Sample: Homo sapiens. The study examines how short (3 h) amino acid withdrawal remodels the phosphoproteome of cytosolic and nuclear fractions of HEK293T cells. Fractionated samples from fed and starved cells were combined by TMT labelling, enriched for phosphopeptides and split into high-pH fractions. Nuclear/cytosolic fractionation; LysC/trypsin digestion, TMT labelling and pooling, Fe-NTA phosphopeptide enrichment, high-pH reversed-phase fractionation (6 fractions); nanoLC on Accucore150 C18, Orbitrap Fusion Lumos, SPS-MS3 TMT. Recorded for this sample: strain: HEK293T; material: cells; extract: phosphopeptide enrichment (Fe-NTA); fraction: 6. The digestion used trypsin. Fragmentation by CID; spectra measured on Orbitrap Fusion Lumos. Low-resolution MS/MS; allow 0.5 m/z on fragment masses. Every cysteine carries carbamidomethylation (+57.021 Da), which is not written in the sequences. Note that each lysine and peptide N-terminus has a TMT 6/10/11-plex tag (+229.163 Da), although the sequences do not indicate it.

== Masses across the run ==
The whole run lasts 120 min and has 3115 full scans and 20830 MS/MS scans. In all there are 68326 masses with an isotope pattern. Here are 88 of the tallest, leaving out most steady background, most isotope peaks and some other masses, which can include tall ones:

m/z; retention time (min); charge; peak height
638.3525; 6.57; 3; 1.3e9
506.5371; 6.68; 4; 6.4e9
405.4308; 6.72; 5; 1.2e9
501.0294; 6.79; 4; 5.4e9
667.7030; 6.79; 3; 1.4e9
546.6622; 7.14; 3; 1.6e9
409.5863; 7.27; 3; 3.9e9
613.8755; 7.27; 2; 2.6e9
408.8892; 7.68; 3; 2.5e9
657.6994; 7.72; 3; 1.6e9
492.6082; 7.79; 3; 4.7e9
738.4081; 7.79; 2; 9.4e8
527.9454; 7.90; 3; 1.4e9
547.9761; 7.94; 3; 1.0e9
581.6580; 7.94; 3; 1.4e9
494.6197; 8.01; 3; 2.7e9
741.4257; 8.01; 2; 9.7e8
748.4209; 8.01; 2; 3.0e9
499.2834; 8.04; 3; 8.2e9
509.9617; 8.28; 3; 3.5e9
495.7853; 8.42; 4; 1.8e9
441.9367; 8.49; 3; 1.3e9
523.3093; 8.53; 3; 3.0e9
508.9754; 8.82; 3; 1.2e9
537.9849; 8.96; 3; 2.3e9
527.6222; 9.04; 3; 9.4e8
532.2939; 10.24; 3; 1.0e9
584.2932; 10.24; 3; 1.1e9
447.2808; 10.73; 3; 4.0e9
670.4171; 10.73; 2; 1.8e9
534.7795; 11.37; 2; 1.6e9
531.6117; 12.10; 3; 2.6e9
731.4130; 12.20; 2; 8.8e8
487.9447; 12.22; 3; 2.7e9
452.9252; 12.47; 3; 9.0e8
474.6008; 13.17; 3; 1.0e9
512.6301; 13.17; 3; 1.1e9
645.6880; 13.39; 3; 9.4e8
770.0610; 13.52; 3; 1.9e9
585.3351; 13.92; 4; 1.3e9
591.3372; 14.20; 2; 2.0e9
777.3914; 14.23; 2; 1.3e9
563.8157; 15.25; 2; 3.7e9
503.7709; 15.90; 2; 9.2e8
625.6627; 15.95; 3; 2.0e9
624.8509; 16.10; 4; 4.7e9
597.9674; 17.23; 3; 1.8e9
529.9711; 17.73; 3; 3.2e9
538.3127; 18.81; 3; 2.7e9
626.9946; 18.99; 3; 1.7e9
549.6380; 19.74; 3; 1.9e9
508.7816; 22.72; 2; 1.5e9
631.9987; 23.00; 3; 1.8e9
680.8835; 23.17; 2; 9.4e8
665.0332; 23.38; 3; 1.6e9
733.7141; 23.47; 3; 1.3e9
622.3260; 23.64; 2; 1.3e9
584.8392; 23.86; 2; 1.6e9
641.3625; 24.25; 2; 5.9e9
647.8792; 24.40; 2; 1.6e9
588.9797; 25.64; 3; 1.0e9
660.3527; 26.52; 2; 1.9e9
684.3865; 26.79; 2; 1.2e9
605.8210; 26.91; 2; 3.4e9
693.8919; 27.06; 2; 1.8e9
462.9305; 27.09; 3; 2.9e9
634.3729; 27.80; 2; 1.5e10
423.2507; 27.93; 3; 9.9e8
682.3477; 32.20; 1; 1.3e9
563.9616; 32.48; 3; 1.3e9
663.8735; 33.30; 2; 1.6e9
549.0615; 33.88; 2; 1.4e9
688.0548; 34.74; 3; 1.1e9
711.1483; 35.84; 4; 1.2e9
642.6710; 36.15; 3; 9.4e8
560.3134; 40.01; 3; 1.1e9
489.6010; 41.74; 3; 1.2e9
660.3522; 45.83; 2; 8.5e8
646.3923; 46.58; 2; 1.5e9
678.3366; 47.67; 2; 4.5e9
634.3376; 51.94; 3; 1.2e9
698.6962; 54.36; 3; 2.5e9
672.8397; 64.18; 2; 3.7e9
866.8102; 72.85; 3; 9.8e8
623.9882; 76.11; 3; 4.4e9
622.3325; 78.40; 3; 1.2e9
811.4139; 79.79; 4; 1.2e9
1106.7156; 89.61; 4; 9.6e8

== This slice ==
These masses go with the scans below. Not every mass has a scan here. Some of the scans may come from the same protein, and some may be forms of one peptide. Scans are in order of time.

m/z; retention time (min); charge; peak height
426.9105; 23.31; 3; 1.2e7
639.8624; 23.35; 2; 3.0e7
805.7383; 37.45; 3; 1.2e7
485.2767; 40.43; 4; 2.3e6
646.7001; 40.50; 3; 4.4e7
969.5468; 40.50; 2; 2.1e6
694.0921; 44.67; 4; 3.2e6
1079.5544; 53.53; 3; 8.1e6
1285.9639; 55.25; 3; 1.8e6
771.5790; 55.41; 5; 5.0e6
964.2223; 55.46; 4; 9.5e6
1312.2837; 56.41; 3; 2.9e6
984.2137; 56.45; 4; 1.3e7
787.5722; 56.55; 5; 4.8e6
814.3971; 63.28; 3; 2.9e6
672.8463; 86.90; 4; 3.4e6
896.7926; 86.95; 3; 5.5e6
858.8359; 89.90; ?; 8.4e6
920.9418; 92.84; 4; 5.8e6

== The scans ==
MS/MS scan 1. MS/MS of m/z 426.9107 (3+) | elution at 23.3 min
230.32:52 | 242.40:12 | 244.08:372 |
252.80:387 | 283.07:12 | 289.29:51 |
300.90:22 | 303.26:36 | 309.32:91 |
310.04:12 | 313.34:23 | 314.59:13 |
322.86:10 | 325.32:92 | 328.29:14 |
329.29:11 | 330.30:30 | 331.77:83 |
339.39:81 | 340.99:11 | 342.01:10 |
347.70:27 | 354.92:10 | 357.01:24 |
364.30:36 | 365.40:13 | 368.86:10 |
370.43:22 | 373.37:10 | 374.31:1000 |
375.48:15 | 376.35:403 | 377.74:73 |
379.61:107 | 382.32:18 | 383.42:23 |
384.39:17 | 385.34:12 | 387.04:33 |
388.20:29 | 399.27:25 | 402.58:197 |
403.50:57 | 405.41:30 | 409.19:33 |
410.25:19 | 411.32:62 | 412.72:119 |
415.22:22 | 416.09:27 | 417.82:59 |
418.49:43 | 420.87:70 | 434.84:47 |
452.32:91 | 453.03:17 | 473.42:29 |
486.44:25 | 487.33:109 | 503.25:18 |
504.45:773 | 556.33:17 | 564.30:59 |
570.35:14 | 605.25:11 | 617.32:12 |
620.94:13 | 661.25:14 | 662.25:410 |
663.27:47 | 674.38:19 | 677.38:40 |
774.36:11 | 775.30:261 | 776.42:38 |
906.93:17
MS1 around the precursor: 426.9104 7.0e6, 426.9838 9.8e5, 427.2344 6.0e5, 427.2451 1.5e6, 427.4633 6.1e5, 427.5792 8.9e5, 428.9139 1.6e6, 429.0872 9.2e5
Explained peaks:
* 376.35 = y1
* 504.45 = y2
* 252.80 = y2++
* 309.32 = y3++
* 434.84 = y6++
* 411.32 = b1
* 662.25 = b4
* 331.77 = b4++
* 775.30 = b5
* 452.32 = b6++
* 486.44 = y2-H2O
* 487.33 = y2-NH3
* 339.39 = b5-H3PO4++
* 379.61 = b5-H2O++
* 663.27 = b4 13C
* 776.42 = b5 13C
Proposed peptides:
* T[Phospho]PPGIQK: 99%

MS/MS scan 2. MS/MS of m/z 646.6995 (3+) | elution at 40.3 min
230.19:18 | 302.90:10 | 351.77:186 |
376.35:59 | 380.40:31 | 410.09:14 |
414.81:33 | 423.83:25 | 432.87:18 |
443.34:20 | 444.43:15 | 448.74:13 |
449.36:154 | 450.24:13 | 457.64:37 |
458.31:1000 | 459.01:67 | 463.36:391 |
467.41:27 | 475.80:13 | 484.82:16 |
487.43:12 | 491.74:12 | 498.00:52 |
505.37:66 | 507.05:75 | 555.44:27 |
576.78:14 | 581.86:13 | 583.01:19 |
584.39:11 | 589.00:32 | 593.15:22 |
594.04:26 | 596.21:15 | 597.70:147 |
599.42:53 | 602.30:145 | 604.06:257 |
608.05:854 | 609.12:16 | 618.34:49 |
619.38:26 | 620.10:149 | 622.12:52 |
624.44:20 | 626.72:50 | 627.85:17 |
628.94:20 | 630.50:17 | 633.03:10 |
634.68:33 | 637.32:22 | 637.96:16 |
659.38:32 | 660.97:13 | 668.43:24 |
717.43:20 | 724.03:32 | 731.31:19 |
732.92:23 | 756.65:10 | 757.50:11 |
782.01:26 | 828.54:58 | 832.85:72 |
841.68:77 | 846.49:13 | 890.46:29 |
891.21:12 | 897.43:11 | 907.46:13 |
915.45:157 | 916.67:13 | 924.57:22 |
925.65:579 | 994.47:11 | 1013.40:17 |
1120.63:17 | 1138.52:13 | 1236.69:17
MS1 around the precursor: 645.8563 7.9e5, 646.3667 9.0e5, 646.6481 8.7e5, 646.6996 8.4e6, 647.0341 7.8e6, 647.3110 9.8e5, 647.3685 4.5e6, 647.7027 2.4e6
Explained peaks:
* 376.35 = y1
* 505.37 = y2
* 414.81 = y5++
* 925.65 = y6
* 463.36 = y6++
* 1236.69 = y9
* 351.77 = b2++
* 380.40 = b3++
* 423.83 = b4++
* 604.06 = b7++
* 717.43 = b9++
* 782.01 = b10++
* 498.00 = y7-H3PO4++
* 915.45 = b5-H3PO4
* 458.31 = b5-H3PO4++
* 507.05 = b6-H3PO4++
* 555.44 = b7-H3PO4++
* 668.43 = b9-H3PO4++
* 732.92 = b10-H3PO4++
Proposed peptides:
* KDGSS[Phospho]PPLLEK: 99%

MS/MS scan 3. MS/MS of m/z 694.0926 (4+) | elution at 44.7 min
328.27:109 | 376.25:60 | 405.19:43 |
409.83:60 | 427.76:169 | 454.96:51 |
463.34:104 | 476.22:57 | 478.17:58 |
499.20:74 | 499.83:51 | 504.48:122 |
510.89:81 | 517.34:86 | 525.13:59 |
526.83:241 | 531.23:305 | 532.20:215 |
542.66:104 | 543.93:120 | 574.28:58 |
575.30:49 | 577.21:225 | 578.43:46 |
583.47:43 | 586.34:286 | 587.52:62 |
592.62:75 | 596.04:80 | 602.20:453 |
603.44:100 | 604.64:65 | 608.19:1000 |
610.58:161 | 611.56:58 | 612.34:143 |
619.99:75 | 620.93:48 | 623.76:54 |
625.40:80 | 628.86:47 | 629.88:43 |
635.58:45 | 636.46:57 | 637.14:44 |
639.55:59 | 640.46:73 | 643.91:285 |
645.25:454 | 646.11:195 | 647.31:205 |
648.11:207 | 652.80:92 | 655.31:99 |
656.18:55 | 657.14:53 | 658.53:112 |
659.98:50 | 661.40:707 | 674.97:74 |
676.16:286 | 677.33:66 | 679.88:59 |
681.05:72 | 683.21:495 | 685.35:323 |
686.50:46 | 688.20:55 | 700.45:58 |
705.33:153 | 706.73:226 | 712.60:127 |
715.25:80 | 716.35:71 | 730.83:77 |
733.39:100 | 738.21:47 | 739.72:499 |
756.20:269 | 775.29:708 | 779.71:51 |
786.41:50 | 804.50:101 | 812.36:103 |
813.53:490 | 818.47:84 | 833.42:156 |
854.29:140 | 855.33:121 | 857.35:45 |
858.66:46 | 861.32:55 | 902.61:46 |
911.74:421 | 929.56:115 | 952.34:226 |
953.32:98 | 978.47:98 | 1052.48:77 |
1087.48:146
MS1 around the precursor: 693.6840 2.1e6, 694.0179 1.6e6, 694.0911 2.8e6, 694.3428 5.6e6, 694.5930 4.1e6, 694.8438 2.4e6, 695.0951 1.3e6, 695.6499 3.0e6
Explained peaks:
* 376.25 = y1
* 463.34 = y2
* 577.21 = y3
* 705.33 = y4
* 818.47 = y5
* 1052.48 = y7
* 526.83 = y7++
* 643.91 = y9++
* 712.60 = y10++
* 756.20 = y11++
* 504.48 = y11+++
* 813.53 = y12++
* 911.74 = y14++
* 517.34 = b3
* 952.34 = b7
* 676.16 = b11++
* 978.47 = b16++
* 652.80 = b16+++
* 586.34 = b4-H3PO4
* 730.83 = b13-H3PO4++
* 812.36 = b14-H3PO4++
* 929.56 = b16-H3PO4++
* 608.19 = y14+++ or y8++
* 587.52 = b4-H3PO4 13C
* 953.32 = b7 13C
Proposed peptides:
* MGVS[Phospho]PGNPVDSHAYPHIQNSK: 99%

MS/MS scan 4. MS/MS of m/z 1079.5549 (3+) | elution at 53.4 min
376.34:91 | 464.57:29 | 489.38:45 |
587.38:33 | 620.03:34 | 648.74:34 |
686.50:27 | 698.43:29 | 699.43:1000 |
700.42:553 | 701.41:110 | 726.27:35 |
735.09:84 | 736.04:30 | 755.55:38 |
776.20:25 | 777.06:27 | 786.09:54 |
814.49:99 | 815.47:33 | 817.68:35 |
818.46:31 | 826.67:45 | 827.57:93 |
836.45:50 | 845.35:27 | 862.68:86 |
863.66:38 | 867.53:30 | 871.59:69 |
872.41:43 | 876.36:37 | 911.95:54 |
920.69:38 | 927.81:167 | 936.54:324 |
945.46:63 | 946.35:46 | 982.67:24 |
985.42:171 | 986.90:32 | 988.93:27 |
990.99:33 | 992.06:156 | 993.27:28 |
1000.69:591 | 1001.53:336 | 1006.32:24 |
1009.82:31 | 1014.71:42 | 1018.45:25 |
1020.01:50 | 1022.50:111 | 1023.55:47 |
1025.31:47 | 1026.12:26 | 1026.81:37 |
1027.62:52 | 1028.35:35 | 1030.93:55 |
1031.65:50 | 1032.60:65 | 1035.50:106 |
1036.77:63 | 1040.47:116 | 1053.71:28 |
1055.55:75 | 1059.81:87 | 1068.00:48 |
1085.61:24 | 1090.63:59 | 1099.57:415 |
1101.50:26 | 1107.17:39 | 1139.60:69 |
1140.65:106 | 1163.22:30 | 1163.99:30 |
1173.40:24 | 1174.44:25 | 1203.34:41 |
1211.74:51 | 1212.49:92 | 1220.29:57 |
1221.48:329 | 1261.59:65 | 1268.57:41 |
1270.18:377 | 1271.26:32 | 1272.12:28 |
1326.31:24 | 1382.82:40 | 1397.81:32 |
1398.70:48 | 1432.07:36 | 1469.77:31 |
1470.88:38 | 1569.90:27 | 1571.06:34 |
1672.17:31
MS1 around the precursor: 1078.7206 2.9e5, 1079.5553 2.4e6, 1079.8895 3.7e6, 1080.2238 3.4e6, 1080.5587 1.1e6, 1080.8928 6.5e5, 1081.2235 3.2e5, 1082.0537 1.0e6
Explained peaks:
* 376.34 = y1
* 489.38 = y2
* 699.43 = y4
* 814.49 = y5
* 1139.60 = y8
* 1268.57 = y9
* 1397.81 = y10
* 587.38 = b1
* 686.50 = b2
* 985.42 = b14++
* 1212.49 = b18++
* 1022.50 = y7-H2O
* 755.55 = b3-H3PO4
* 1014.71 = b6-H3PO4
* 1101.50 = b7-H3PO4
* 620.03 = b8-H3PO4++
* 871.59 = b13-H3PO4++
* 1000.69 = b15-H3PO4++
* 1163.22 = b18-H3PO4++
* 735.09 = y11++ or b10-H3PO4++
* 1040.47 = y7 or b15-H2O++
* 700.42 = y4 13C
* 815.47 = y5 13C
Proposed peptides:
* KVS[Phospho]GDSSHTETTAEEVPEDPLLK: 25%
* KVSGDSS[Phospho]HTETTAEEVPEDPLLK: 25%
* KVSGDSSHTET[Phospho]TAEEVPEDPLLK: 20%
* KVSGDSSHT[Phospho]ETTAEEVPEDPLLK: 10%

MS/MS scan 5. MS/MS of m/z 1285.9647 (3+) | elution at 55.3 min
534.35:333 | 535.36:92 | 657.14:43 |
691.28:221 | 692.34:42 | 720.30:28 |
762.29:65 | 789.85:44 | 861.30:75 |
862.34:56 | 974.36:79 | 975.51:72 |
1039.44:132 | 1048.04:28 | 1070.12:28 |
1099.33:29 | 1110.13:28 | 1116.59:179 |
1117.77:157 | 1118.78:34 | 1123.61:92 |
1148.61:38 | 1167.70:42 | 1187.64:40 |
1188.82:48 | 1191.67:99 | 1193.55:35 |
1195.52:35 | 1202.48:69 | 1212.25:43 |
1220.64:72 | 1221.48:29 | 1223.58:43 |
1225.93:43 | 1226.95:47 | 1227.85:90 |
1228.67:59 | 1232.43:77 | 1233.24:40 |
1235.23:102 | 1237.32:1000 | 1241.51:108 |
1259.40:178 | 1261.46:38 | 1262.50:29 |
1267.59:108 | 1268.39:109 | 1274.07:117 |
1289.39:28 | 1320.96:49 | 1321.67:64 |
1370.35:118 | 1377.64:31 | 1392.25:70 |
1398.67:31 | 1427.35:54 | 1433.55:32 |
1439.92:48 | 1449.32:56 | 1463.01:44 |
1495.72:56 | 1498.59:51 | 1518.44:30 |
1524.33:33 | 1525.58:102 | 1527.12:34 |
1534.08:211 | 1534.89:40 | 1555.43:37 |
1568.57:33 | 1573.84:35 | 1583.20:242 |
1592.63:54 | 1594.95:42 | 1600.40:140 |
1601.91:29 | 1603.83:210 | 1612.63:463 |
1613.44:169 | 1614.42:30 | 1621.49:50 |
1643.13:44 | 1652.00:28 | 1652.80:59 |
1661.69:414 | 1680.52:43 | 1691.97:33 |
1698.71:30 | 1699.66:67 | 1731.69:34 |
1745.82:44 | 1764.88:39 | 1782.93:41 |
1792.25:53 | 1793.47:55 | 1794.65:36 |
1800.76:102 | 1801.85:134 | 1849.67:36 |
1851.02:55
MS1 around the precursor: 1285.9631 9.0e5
Explained peaks:
* 534.35 = y3
* 720.30 = y5
* 1116.59 = y9
* 1187.64 = y10
* 1583.20 = y31++
* 691.28 = b5
* 762.29 = b6
* 861.30 = b7
* 1039.44 = b20++
* 1123.61 = b22++
* 1370.35 = b27++
* 1603.83 = b32++
* 1661.69 = b33++
* 1267.59 = y11-NH3
* 1392.25 = y28-H3PO4++
* 1534.08 = y31-H3PO4++
* 1601.91 = b15-H2O
* 1237.32 = b25-H3PO4++
* 1612.63 = b33-H3PO4++
* 535.36 = y3 13C
* 692.34 = b5 13C
* 1117.77 = y9 13C
Proposed peptides:
* MGGTDAVITN[Deamidated]VSGSVSSAGRPASAS[Phospho]PAPNANADGTK via the M+1 peak: 80%
* MGGTDAVITNVSGSVSSAGRPASAS[Phospho]PAPNAN[Deamidated]ADGTK via the M+1 peak: 5%

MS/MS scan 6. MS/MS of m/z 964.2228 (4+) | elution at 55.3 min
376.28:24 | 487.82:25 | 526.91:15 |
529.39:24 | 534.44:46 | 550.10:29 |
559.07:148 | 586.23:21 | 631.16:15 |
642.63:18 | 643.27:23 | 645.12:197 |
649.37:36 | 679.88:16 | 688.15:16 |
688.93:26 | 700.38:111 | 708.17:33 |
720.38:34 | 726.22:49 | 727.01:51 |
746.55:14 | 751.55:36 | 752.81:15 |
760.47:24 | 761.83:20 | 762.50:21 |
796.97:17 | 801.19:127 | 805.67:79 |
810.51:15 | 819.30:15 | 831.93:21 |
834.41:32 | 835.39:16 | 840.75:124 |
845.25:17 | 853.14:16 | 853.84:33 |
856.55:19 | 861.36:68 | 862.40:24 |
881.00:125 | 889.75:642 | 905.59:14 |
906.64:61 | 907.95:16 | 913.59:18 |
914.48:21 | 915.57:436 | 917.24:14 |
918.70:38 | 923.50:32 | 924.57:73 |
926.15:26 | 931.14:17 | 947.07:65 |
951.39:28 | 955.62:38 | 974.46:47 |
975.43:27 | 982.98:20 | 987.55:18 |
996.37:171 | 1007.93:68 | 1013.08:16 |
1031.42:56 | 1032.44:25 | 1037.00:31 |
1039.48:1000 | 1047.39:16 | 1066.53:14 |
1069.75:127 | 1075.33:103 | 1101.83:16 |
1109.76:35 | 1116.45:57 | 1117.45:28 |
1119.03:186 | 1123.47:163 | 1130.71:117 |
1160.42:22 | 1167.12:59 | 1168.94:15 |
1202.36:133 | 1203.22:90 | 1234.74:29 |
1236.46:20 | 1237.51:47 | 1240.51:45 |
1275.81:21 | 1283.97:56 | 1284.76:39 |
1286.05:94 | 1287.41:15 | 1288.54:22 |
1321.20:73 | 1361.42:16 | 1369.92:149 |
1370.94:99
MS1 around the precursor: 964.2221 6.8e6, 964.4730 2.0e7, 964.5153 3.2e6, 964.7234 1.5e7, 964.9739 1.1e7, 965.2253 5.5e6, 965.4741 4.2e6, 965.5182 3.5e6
Explained peaks:
* 376.28 = y1
* 534.44 = y3
* 649.37 = y4
* 720.38 = y5
* 834.41 = y6
* 1116.45 = y9
* 559.07 = y9++
* 996.37 = y18++
* 762.50 = b6
* 861.36 = b7
* 974.46 = b8
* 1288.54 = b11
* 645.12 = b11++
* 1039.48 = b20++
* 1123.47 = b22++
* 1202.36 = b24++
* 1286.05 = b25++
* 1369.92 = b27++
* 947.07 = y18-H3PO4++
* 1069.75 = y21-H3PO4++
* 1234.74 = y25-H3PO4++
* 840.75 = y16-H3PO4++ or y15++
* 1075.33 = y20++ or b9
* 1119.03 = y21++ or y22-H3PO4++
* 835.39 = y6 13C
* 862.40 = b7 13C
* 975.43 = b8 13C
* 1117.45 = y9 13C
Proposed peptides:
* MGGTDAVITNVSGSVSSAGRPASAS[Phospho]PAPNANADGTK: 90%
* MGGTDAVITNVSGSVSSAGRPAS[Phospho]ASPAPNANADGTK: 5%

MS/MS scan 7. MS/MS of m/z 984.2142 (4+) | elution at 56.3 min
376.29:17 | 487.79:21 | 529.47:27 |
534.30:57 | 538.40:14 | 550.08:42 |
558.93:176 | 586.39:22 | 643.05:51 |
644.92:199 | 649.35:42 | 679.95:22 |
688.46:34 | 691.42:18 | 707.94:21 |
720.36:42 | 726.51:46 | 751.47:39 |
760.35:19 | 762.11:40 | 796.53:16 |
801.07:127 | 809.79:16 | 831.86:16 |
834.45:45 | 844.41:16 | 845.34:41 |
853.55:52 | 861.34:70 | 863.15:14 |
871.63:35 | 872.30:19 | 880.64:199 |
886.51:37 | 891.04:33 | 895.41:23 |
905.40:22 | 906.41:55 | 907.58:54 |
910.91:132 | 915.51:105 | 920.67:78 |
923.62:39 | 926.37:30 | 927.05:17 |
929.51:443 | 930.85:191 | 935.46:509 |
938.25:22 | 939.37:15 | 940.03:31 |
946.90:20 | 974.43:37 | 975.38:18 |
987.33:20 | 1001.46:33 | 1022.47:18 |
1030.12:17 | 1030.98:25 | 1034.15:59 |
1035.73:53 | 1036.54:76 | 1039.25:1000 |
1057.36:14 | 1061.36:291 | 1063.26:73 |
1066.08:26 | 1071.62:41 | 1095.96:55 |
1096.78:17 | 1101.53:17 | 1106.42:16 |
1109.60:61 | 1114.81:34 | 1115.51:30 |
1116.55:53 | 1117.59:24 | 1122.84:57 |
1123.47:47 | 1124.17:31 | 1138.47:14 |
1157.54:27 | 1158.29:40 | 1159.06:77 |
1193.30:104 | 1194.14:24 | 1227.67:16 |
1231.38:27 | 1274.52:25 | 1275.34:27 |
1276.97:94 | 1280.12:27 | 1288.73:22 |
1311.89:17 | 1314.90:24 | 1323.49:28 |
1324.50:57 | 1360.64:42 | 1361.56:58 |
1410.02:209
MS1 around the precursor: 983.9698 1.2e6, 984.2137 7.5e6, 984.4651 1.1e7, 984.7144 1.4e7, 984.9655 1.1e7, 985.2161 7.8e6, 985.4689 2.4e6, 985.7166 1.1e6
Against scan 6, the neutral mass is about 79.97 Da heavier. Shared peaks include that scan's b11++, b20++, y3, y4, y5, y6, y9 and y9++. Shifted by that mass, divided by the ion's charge: that scan's b27++ to 1410.02.
Explained peaks:
* 534.30 = y3
* 649.35 = y4
* 720.36 = y5
* 834.45 = y6
* 905.40 = y7
* 1116.55 = y9
* 558.93 = y9++
* 929.51 = y16++
* 1071.62 = y19++
* 1280.12 = y24++
* 861.34 = b7
* 974.43 = b8
* 1288.73 = b11
* 644.92 = b11++
* 1039.25 = b20++
* 1410.02 = b27++
* 880.64 = y16-H3PO4++
* 1066.08 = y20-H3PO4++
* 1109.60 = y21-H3PO4++
* 1157.54 = b23-H3PO4++
* 1193.30 = b24-H3PO4++
* 1276.97 = b25-H3PO4++
* 1360.64 = b27-H3PO4++
* 975.38 = b8 13C
* 1117.59 = y9 13C
Proposed peptides:
* MGGTDAVITNVSGSVSSAGRPAS[Phospho]AS[Phospho]PAPNANADGTK: 95%

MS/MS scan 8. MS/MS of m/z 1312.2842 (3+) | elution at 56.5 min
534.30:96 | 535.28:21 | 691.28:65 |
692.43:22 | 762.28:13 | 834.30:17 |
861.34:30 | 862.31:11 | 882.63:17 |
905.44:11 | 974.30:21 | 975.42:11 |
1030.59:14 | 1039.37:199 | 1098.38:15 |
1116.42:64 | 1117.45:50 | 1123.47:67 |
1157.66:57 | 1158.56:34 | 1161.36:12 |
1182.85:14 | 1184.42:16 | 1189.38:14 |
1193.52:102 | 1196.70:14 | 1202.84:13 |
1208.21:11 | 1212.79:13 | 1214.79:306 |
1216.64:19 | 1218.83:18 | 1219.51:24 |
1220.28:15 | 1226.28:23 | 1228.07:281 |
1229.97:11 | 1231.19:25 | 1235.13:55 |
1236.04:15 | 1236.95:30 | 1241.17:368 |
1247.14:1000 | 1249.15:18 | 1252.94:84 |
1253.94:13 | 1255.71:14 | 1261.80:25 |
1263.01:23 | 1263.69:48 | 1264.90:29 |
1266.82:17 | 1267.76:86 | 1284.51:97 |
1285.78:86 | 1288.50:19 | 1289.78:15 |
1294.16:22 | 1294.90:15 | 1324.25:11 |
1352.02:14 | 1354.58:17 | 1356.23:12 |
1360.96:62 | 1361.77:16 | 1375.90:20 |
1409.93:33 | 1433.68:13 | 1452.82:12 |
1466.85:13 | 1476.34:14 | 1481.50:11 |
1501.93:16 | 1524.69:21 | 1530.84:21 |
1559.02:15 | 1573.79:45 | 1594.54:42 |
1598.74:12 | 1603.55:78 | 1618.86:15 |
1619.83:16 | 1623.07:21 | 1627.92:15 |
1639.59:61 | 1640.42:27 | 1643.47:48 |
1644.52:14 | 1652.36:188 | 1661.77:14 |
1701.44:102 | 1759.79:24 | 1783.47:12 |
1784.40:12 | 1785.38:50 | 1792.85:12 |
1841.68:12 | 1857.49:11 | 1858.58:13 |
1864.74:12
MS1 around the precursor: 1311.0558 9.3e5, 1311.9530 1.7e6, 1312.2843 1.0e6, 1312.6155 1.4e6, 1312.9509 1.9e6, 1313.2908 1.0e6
Relative to scan 7, this peptide measures about 1.00 Da heavier. Shared peaks include scan 7's b7, b8, b20++, y3 and y9.
Explained peaks:
* 534.30 = y3
* 1116.42 = y9
* 1284.51 = y11
* 691.28 = b5
* 861.34 = b7
* 974.30 = b8
* 1039.37 = b20++
* 1123.47 = b22++
* 1701.44 = b33++
* 1267.76 = y11-NH3
* 1759.79 = y16-H3PO4
* 1231.19 = y24-H3PO4++
* 1573.79 = y31-H3PO4++
* 1193.52 = b24-H3PO4++
* 1360.96 = b27-H3PO4++
* 1594.54 = b32-H3PO4++
* 1652.36 = b33-H3PO4++
* 535.28 = y3 13C
* 692.43 = b5 13C
* 862.31 = b7 13C
* 975.42 = b8 13C
* 1117.45 = y9 13C
Proposed peptides:
* MGGTDAVITN[Deamidated]VSGSVSSAGRPAS[Phospho]AS[Phospho]PAPNANADGTK: 55%
* MGGTDAVITNVSGSVSSAGRPAS[Phospho]AS[Phospho]PAPNANADGTK via the M+1 peak: 20%
* MGGTDAVITNVSGSVSSAGRPAS[Phospho]AS[Phospho]PAPN[Deamidated]ANADGTK: 10%

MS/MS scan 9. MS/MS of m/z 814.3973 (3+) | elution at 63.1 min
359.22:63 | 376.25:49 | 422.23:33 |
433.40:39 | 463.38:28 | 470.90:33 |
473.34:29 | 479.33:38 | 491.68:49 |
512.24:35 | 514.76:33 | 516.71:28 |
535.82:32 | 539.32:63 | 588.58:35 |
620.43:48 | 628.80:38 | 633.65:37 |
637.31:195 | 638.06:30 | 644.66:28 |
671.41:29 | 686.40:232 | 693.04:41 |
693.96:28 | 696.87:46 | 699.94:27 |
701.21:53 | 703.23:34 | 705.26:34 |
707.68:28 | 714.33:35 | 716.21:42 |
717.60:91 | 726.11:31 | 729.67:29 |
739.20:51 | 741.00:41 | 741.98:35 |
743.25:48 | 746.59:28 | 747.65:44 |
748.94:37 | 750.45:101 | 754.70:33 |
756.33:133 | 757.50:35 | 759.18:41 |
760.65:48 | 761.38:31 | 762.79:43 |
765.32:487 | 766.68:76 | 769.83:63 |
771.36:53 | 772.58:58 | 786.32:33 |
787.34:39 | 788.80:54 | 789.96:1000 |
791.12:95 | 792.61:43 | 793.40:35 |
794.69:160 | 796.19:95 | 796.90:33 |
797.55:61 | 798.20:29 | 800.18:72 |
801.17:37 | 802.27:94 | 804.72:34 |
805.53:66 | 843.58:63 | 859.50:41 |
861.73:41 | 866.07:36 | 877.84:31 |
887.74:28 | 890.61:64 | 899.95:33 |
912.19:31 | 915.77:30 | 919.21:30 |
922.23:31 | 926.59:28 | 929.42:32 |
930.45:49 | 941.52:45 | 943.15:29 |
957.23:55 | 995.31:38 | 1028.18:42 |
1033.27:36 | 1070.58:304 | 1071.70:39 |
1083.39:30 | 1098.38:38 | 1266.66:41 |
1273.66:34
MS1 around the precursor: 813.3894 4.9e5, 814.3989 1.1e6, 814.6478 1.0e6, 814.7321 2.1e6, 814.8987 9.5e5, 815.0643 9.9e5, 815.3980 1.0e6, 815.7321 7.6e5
Explained peaks:
* 620.43 = y3
* 717.60 = y4
* 941.52 = y6
* 686.40 = y10++
* 772.58 = b5
* 1070.58 = b8
* 1266.66 = b10
* 843.58 = y6-H3PO4
* 637.31 = y10-H3PO4++ or y9++
* 1071.70 = b8 13C
Proposed peptides:
* PSDNEQGLPVFSGS[Phospho]PPM[Oxidation]K: 80%
* PSDNEQGLPVFS[Phospho]GSPPM[Oxidation]K: 15%

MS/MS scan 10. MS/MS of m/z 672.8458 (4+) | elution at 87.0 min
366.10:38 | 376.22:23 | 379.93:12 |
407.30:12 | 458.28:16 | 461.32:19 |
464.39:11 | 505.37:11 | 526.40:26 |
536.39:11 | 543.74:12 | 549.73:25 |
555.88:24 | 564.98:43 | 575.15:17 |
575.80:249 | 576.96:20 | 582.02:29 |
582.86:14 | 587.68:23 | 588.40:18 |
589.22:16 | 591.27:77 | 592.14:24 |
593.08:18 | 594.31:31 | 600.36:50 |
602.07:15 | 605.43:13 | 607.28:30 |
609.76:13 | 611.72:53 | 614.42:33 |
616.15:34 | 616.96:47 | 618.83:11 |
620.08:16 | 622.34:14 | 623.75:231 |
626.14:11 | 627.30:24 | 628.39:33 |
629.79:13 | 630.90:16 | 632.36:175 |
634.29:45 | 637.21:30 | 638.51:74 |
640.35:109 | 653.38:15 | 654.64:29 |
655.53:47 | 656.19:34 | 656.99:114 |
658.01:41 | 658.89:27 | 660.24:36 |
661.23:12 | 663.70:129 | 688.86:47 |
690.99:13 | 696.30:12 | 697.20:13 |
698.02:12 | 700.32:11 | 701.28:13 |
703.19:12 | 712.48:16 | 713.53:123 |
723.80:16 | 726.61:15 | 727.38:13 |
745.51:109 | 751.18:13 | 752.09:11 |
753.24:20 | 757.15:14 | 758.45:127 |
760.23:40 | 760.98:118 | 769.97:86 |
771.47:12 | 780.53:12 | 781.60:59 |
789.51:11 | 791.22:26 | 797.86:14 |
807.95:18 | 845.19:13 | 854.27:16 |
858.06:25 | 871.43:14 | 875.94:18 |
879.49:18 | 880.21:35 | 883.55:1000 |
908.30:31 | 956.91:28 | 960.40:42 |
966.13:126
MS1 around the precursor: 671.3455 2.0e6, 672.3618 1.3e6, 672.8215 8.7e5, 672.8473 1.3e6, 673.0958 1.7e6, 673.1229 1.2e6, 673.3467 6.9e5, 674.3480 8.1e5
Explained peaks:
* 575.80 = y9++
* 632.36 = y10++
* 688.86 = y11++
* 745.51 = y12++
* 966.13 = y17++
* 758.45 = b6
* 656.99 = b12++
* 713.53 = b13++
* 769.97 = b14++
* 594.31 = y5-H3PO4
* 760.98 = b14-H2O++
Proposed peptides:
* AVTSGLPGDTALLLPPS[Phospho]PRPS[Phospho]PR: 99%

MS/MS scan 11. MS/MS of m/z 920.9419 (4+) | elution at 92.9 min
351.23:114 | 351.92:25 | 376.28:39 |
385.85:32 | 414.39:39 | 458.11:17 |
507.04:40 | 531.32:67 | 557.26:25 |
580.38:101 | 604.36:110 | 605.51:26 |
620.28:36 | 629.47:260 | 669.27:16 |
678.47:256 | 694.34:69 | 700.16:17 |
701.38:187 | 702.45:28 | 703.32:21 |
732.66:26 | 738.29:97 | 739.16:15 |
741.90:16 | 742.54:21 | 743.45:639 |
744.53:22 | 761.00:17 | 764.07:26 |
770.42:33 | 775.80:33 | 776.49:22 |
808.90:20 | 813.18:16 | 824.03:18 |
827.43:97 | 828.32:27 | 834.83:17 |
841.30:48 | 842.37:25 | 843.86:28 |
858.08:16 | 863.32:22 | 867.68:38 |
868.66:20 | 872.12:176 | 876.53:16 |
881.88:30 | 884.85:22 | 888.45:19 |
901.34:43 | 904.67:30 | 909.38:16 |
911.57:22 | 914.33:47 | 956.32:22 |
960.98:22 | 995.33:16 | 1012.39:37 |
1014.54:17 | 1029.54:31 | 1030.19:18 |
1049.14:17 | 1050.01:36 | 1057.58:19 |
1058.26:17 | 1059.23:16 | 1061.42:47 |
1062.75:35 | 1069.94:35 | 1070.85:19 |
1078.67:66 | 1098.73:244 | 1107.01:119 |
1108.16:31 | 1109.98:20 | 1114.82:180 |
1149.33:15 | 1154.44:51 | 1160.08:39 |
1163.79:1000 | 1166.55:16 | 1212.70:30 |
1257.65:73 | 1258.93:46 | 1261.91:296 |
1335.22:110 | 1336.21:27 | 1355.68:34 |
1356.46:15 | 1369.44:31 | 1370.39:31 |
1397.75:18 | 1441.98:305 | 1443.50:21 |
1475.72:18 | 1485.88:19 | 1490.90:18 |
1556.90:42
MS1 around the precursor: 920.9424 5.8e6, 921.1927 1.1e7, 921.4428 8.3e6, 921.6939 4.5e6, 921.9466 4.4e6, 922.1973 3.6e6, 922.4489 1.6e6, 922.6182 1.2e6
Explained peaks:
* 376.28 = y1
* 604.36 = y3
* 701.38 = y4
* 351.23 = y4++
* 1012.39 = y7
* 580.38 = y8++
* 1355.68 = y10
* 678.47 = y10++
* 1098.73 = y18++
* 1078.67 = b14++
* 1107.01 = b15++
* 1163.79 = b16++
* 1261.91 = b18++
* 1335.22 = b19++
* 770.42 = y5-H3PO4
* 385.85 = y5-H3PO4++
* 414.39 = y6-H3PO4++
* 531.32 = y8-H3PO4++
* 1257.65 = y10-H3PO4
* 629.47 = y10-H3PO4++
* 694.34 = b8-H3PO4++
* 843.86 = b11-H3PO4++
* 1029.54 = b14-H3PO4++
* 1114.82 = b16-H3PO4++
* 1441.98 = b22-H3PO4++
* 827.43 = y6-H3PO4 or y13++
* 605.51 = y3 13C
* 702.45 = y4 13C
Proposed peptides:
* SWSEES[Phospho]LKPSDNEQGLPVFSGS[Phospho]PPMK: 40%
* SWS[Phospho]EESLKPSDNEQGLPVFSGS[Phospho]PPMK: 35%
* S[Phospho]WSEESLKPSDNEQGLPVFSGS[Phospho]PPMK: 15%

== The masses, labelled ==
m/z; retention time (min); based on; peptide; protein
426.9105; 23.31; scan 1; T[Phospho]PPGIQK; BCOR
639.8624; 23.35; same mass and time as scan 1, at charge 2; T[Phospho]PPGIQK; BCOR
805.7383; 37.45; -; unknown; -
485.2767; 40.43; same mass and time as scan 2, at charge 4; KDGSS[Phospho]PPLLEK; BCOR
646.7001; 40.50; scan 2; KDGSS[Phospho]PPLLEK; BCOR
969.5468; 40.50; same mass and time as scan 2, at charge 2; KDGSS[Phospho]PPLLEK; BCOR
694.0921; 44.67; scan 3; MGVS[Phospho]PGNPVDSHAYPHIQNSK; BCOR
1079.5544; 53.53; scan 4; KVS[Phospho]GDSSHTETTAEEVPEDPLLK (only a guess); BCOR, if the peptide is right
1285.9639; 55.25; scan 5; MGGTDAVITN[Deamidated]VSGSVSSAGRPASAS[Phospho]PAPNANADGTK via the M+1 peak (uncertain); BCOR
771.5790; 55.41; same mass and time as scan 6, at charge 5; MGGTDAVITNVSGSVSSAGRPASAS[Phospho]PAPNANADGTK (site uncertain); BCOR
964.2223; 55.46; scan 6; MGGTDAVITNVSGSVSSAGRPASAS[Phospho]PAPNANADGTK (site uncertain); BCOR
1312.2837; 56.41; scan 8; MGGTDAVITN[Deamidated]VSGSVSSAGRPAS[Phospho]AS[Phospho]PAPNANADGTK (uncertain); BCOR
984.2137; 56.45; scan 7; MGGTDAVITNVSGSVSSAGRPAS[Phospho]AS[Phospho]PAPNANADGTK; BCOR
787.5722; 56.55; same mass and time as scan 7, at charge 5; MGGTDAVITNVSGSVSSAGRPAS[Phospho]AS[Phospho]PAPNANADGTK; BCOR
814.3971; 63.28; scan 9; PSDNEQGLPVFSGS[Phospho]PPM[Oxidation]K (site uncertain); BCOR
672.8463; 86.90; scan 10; AVTSGLPGDTALLLPPS[Phospho]PRPS[Phospho]PR; BCOR
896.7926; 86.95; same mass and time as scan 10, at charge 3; AVTSGLPGDTALLLPPS[Phospho]PRPS[Phospho]PR; BCOR
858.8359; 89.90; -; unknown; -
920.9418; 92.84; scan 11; SWSEES[Phospho]LKPSDNEQGLPVFSGS[Phospho]PPMK (site uncertain); BCOR

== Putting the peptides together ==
- Scans 1, 2, 3, 5, 6, 7, 8, 9, 10 and 11: 7 peptides of BCL-6 corepressor (BCOR, Q6W2J9). These scans cover residues 151-157, 291-311, 320-342, 419-429, 547-582 and 1269-1294 of its 1755 residues. Scan 4 may belong here too.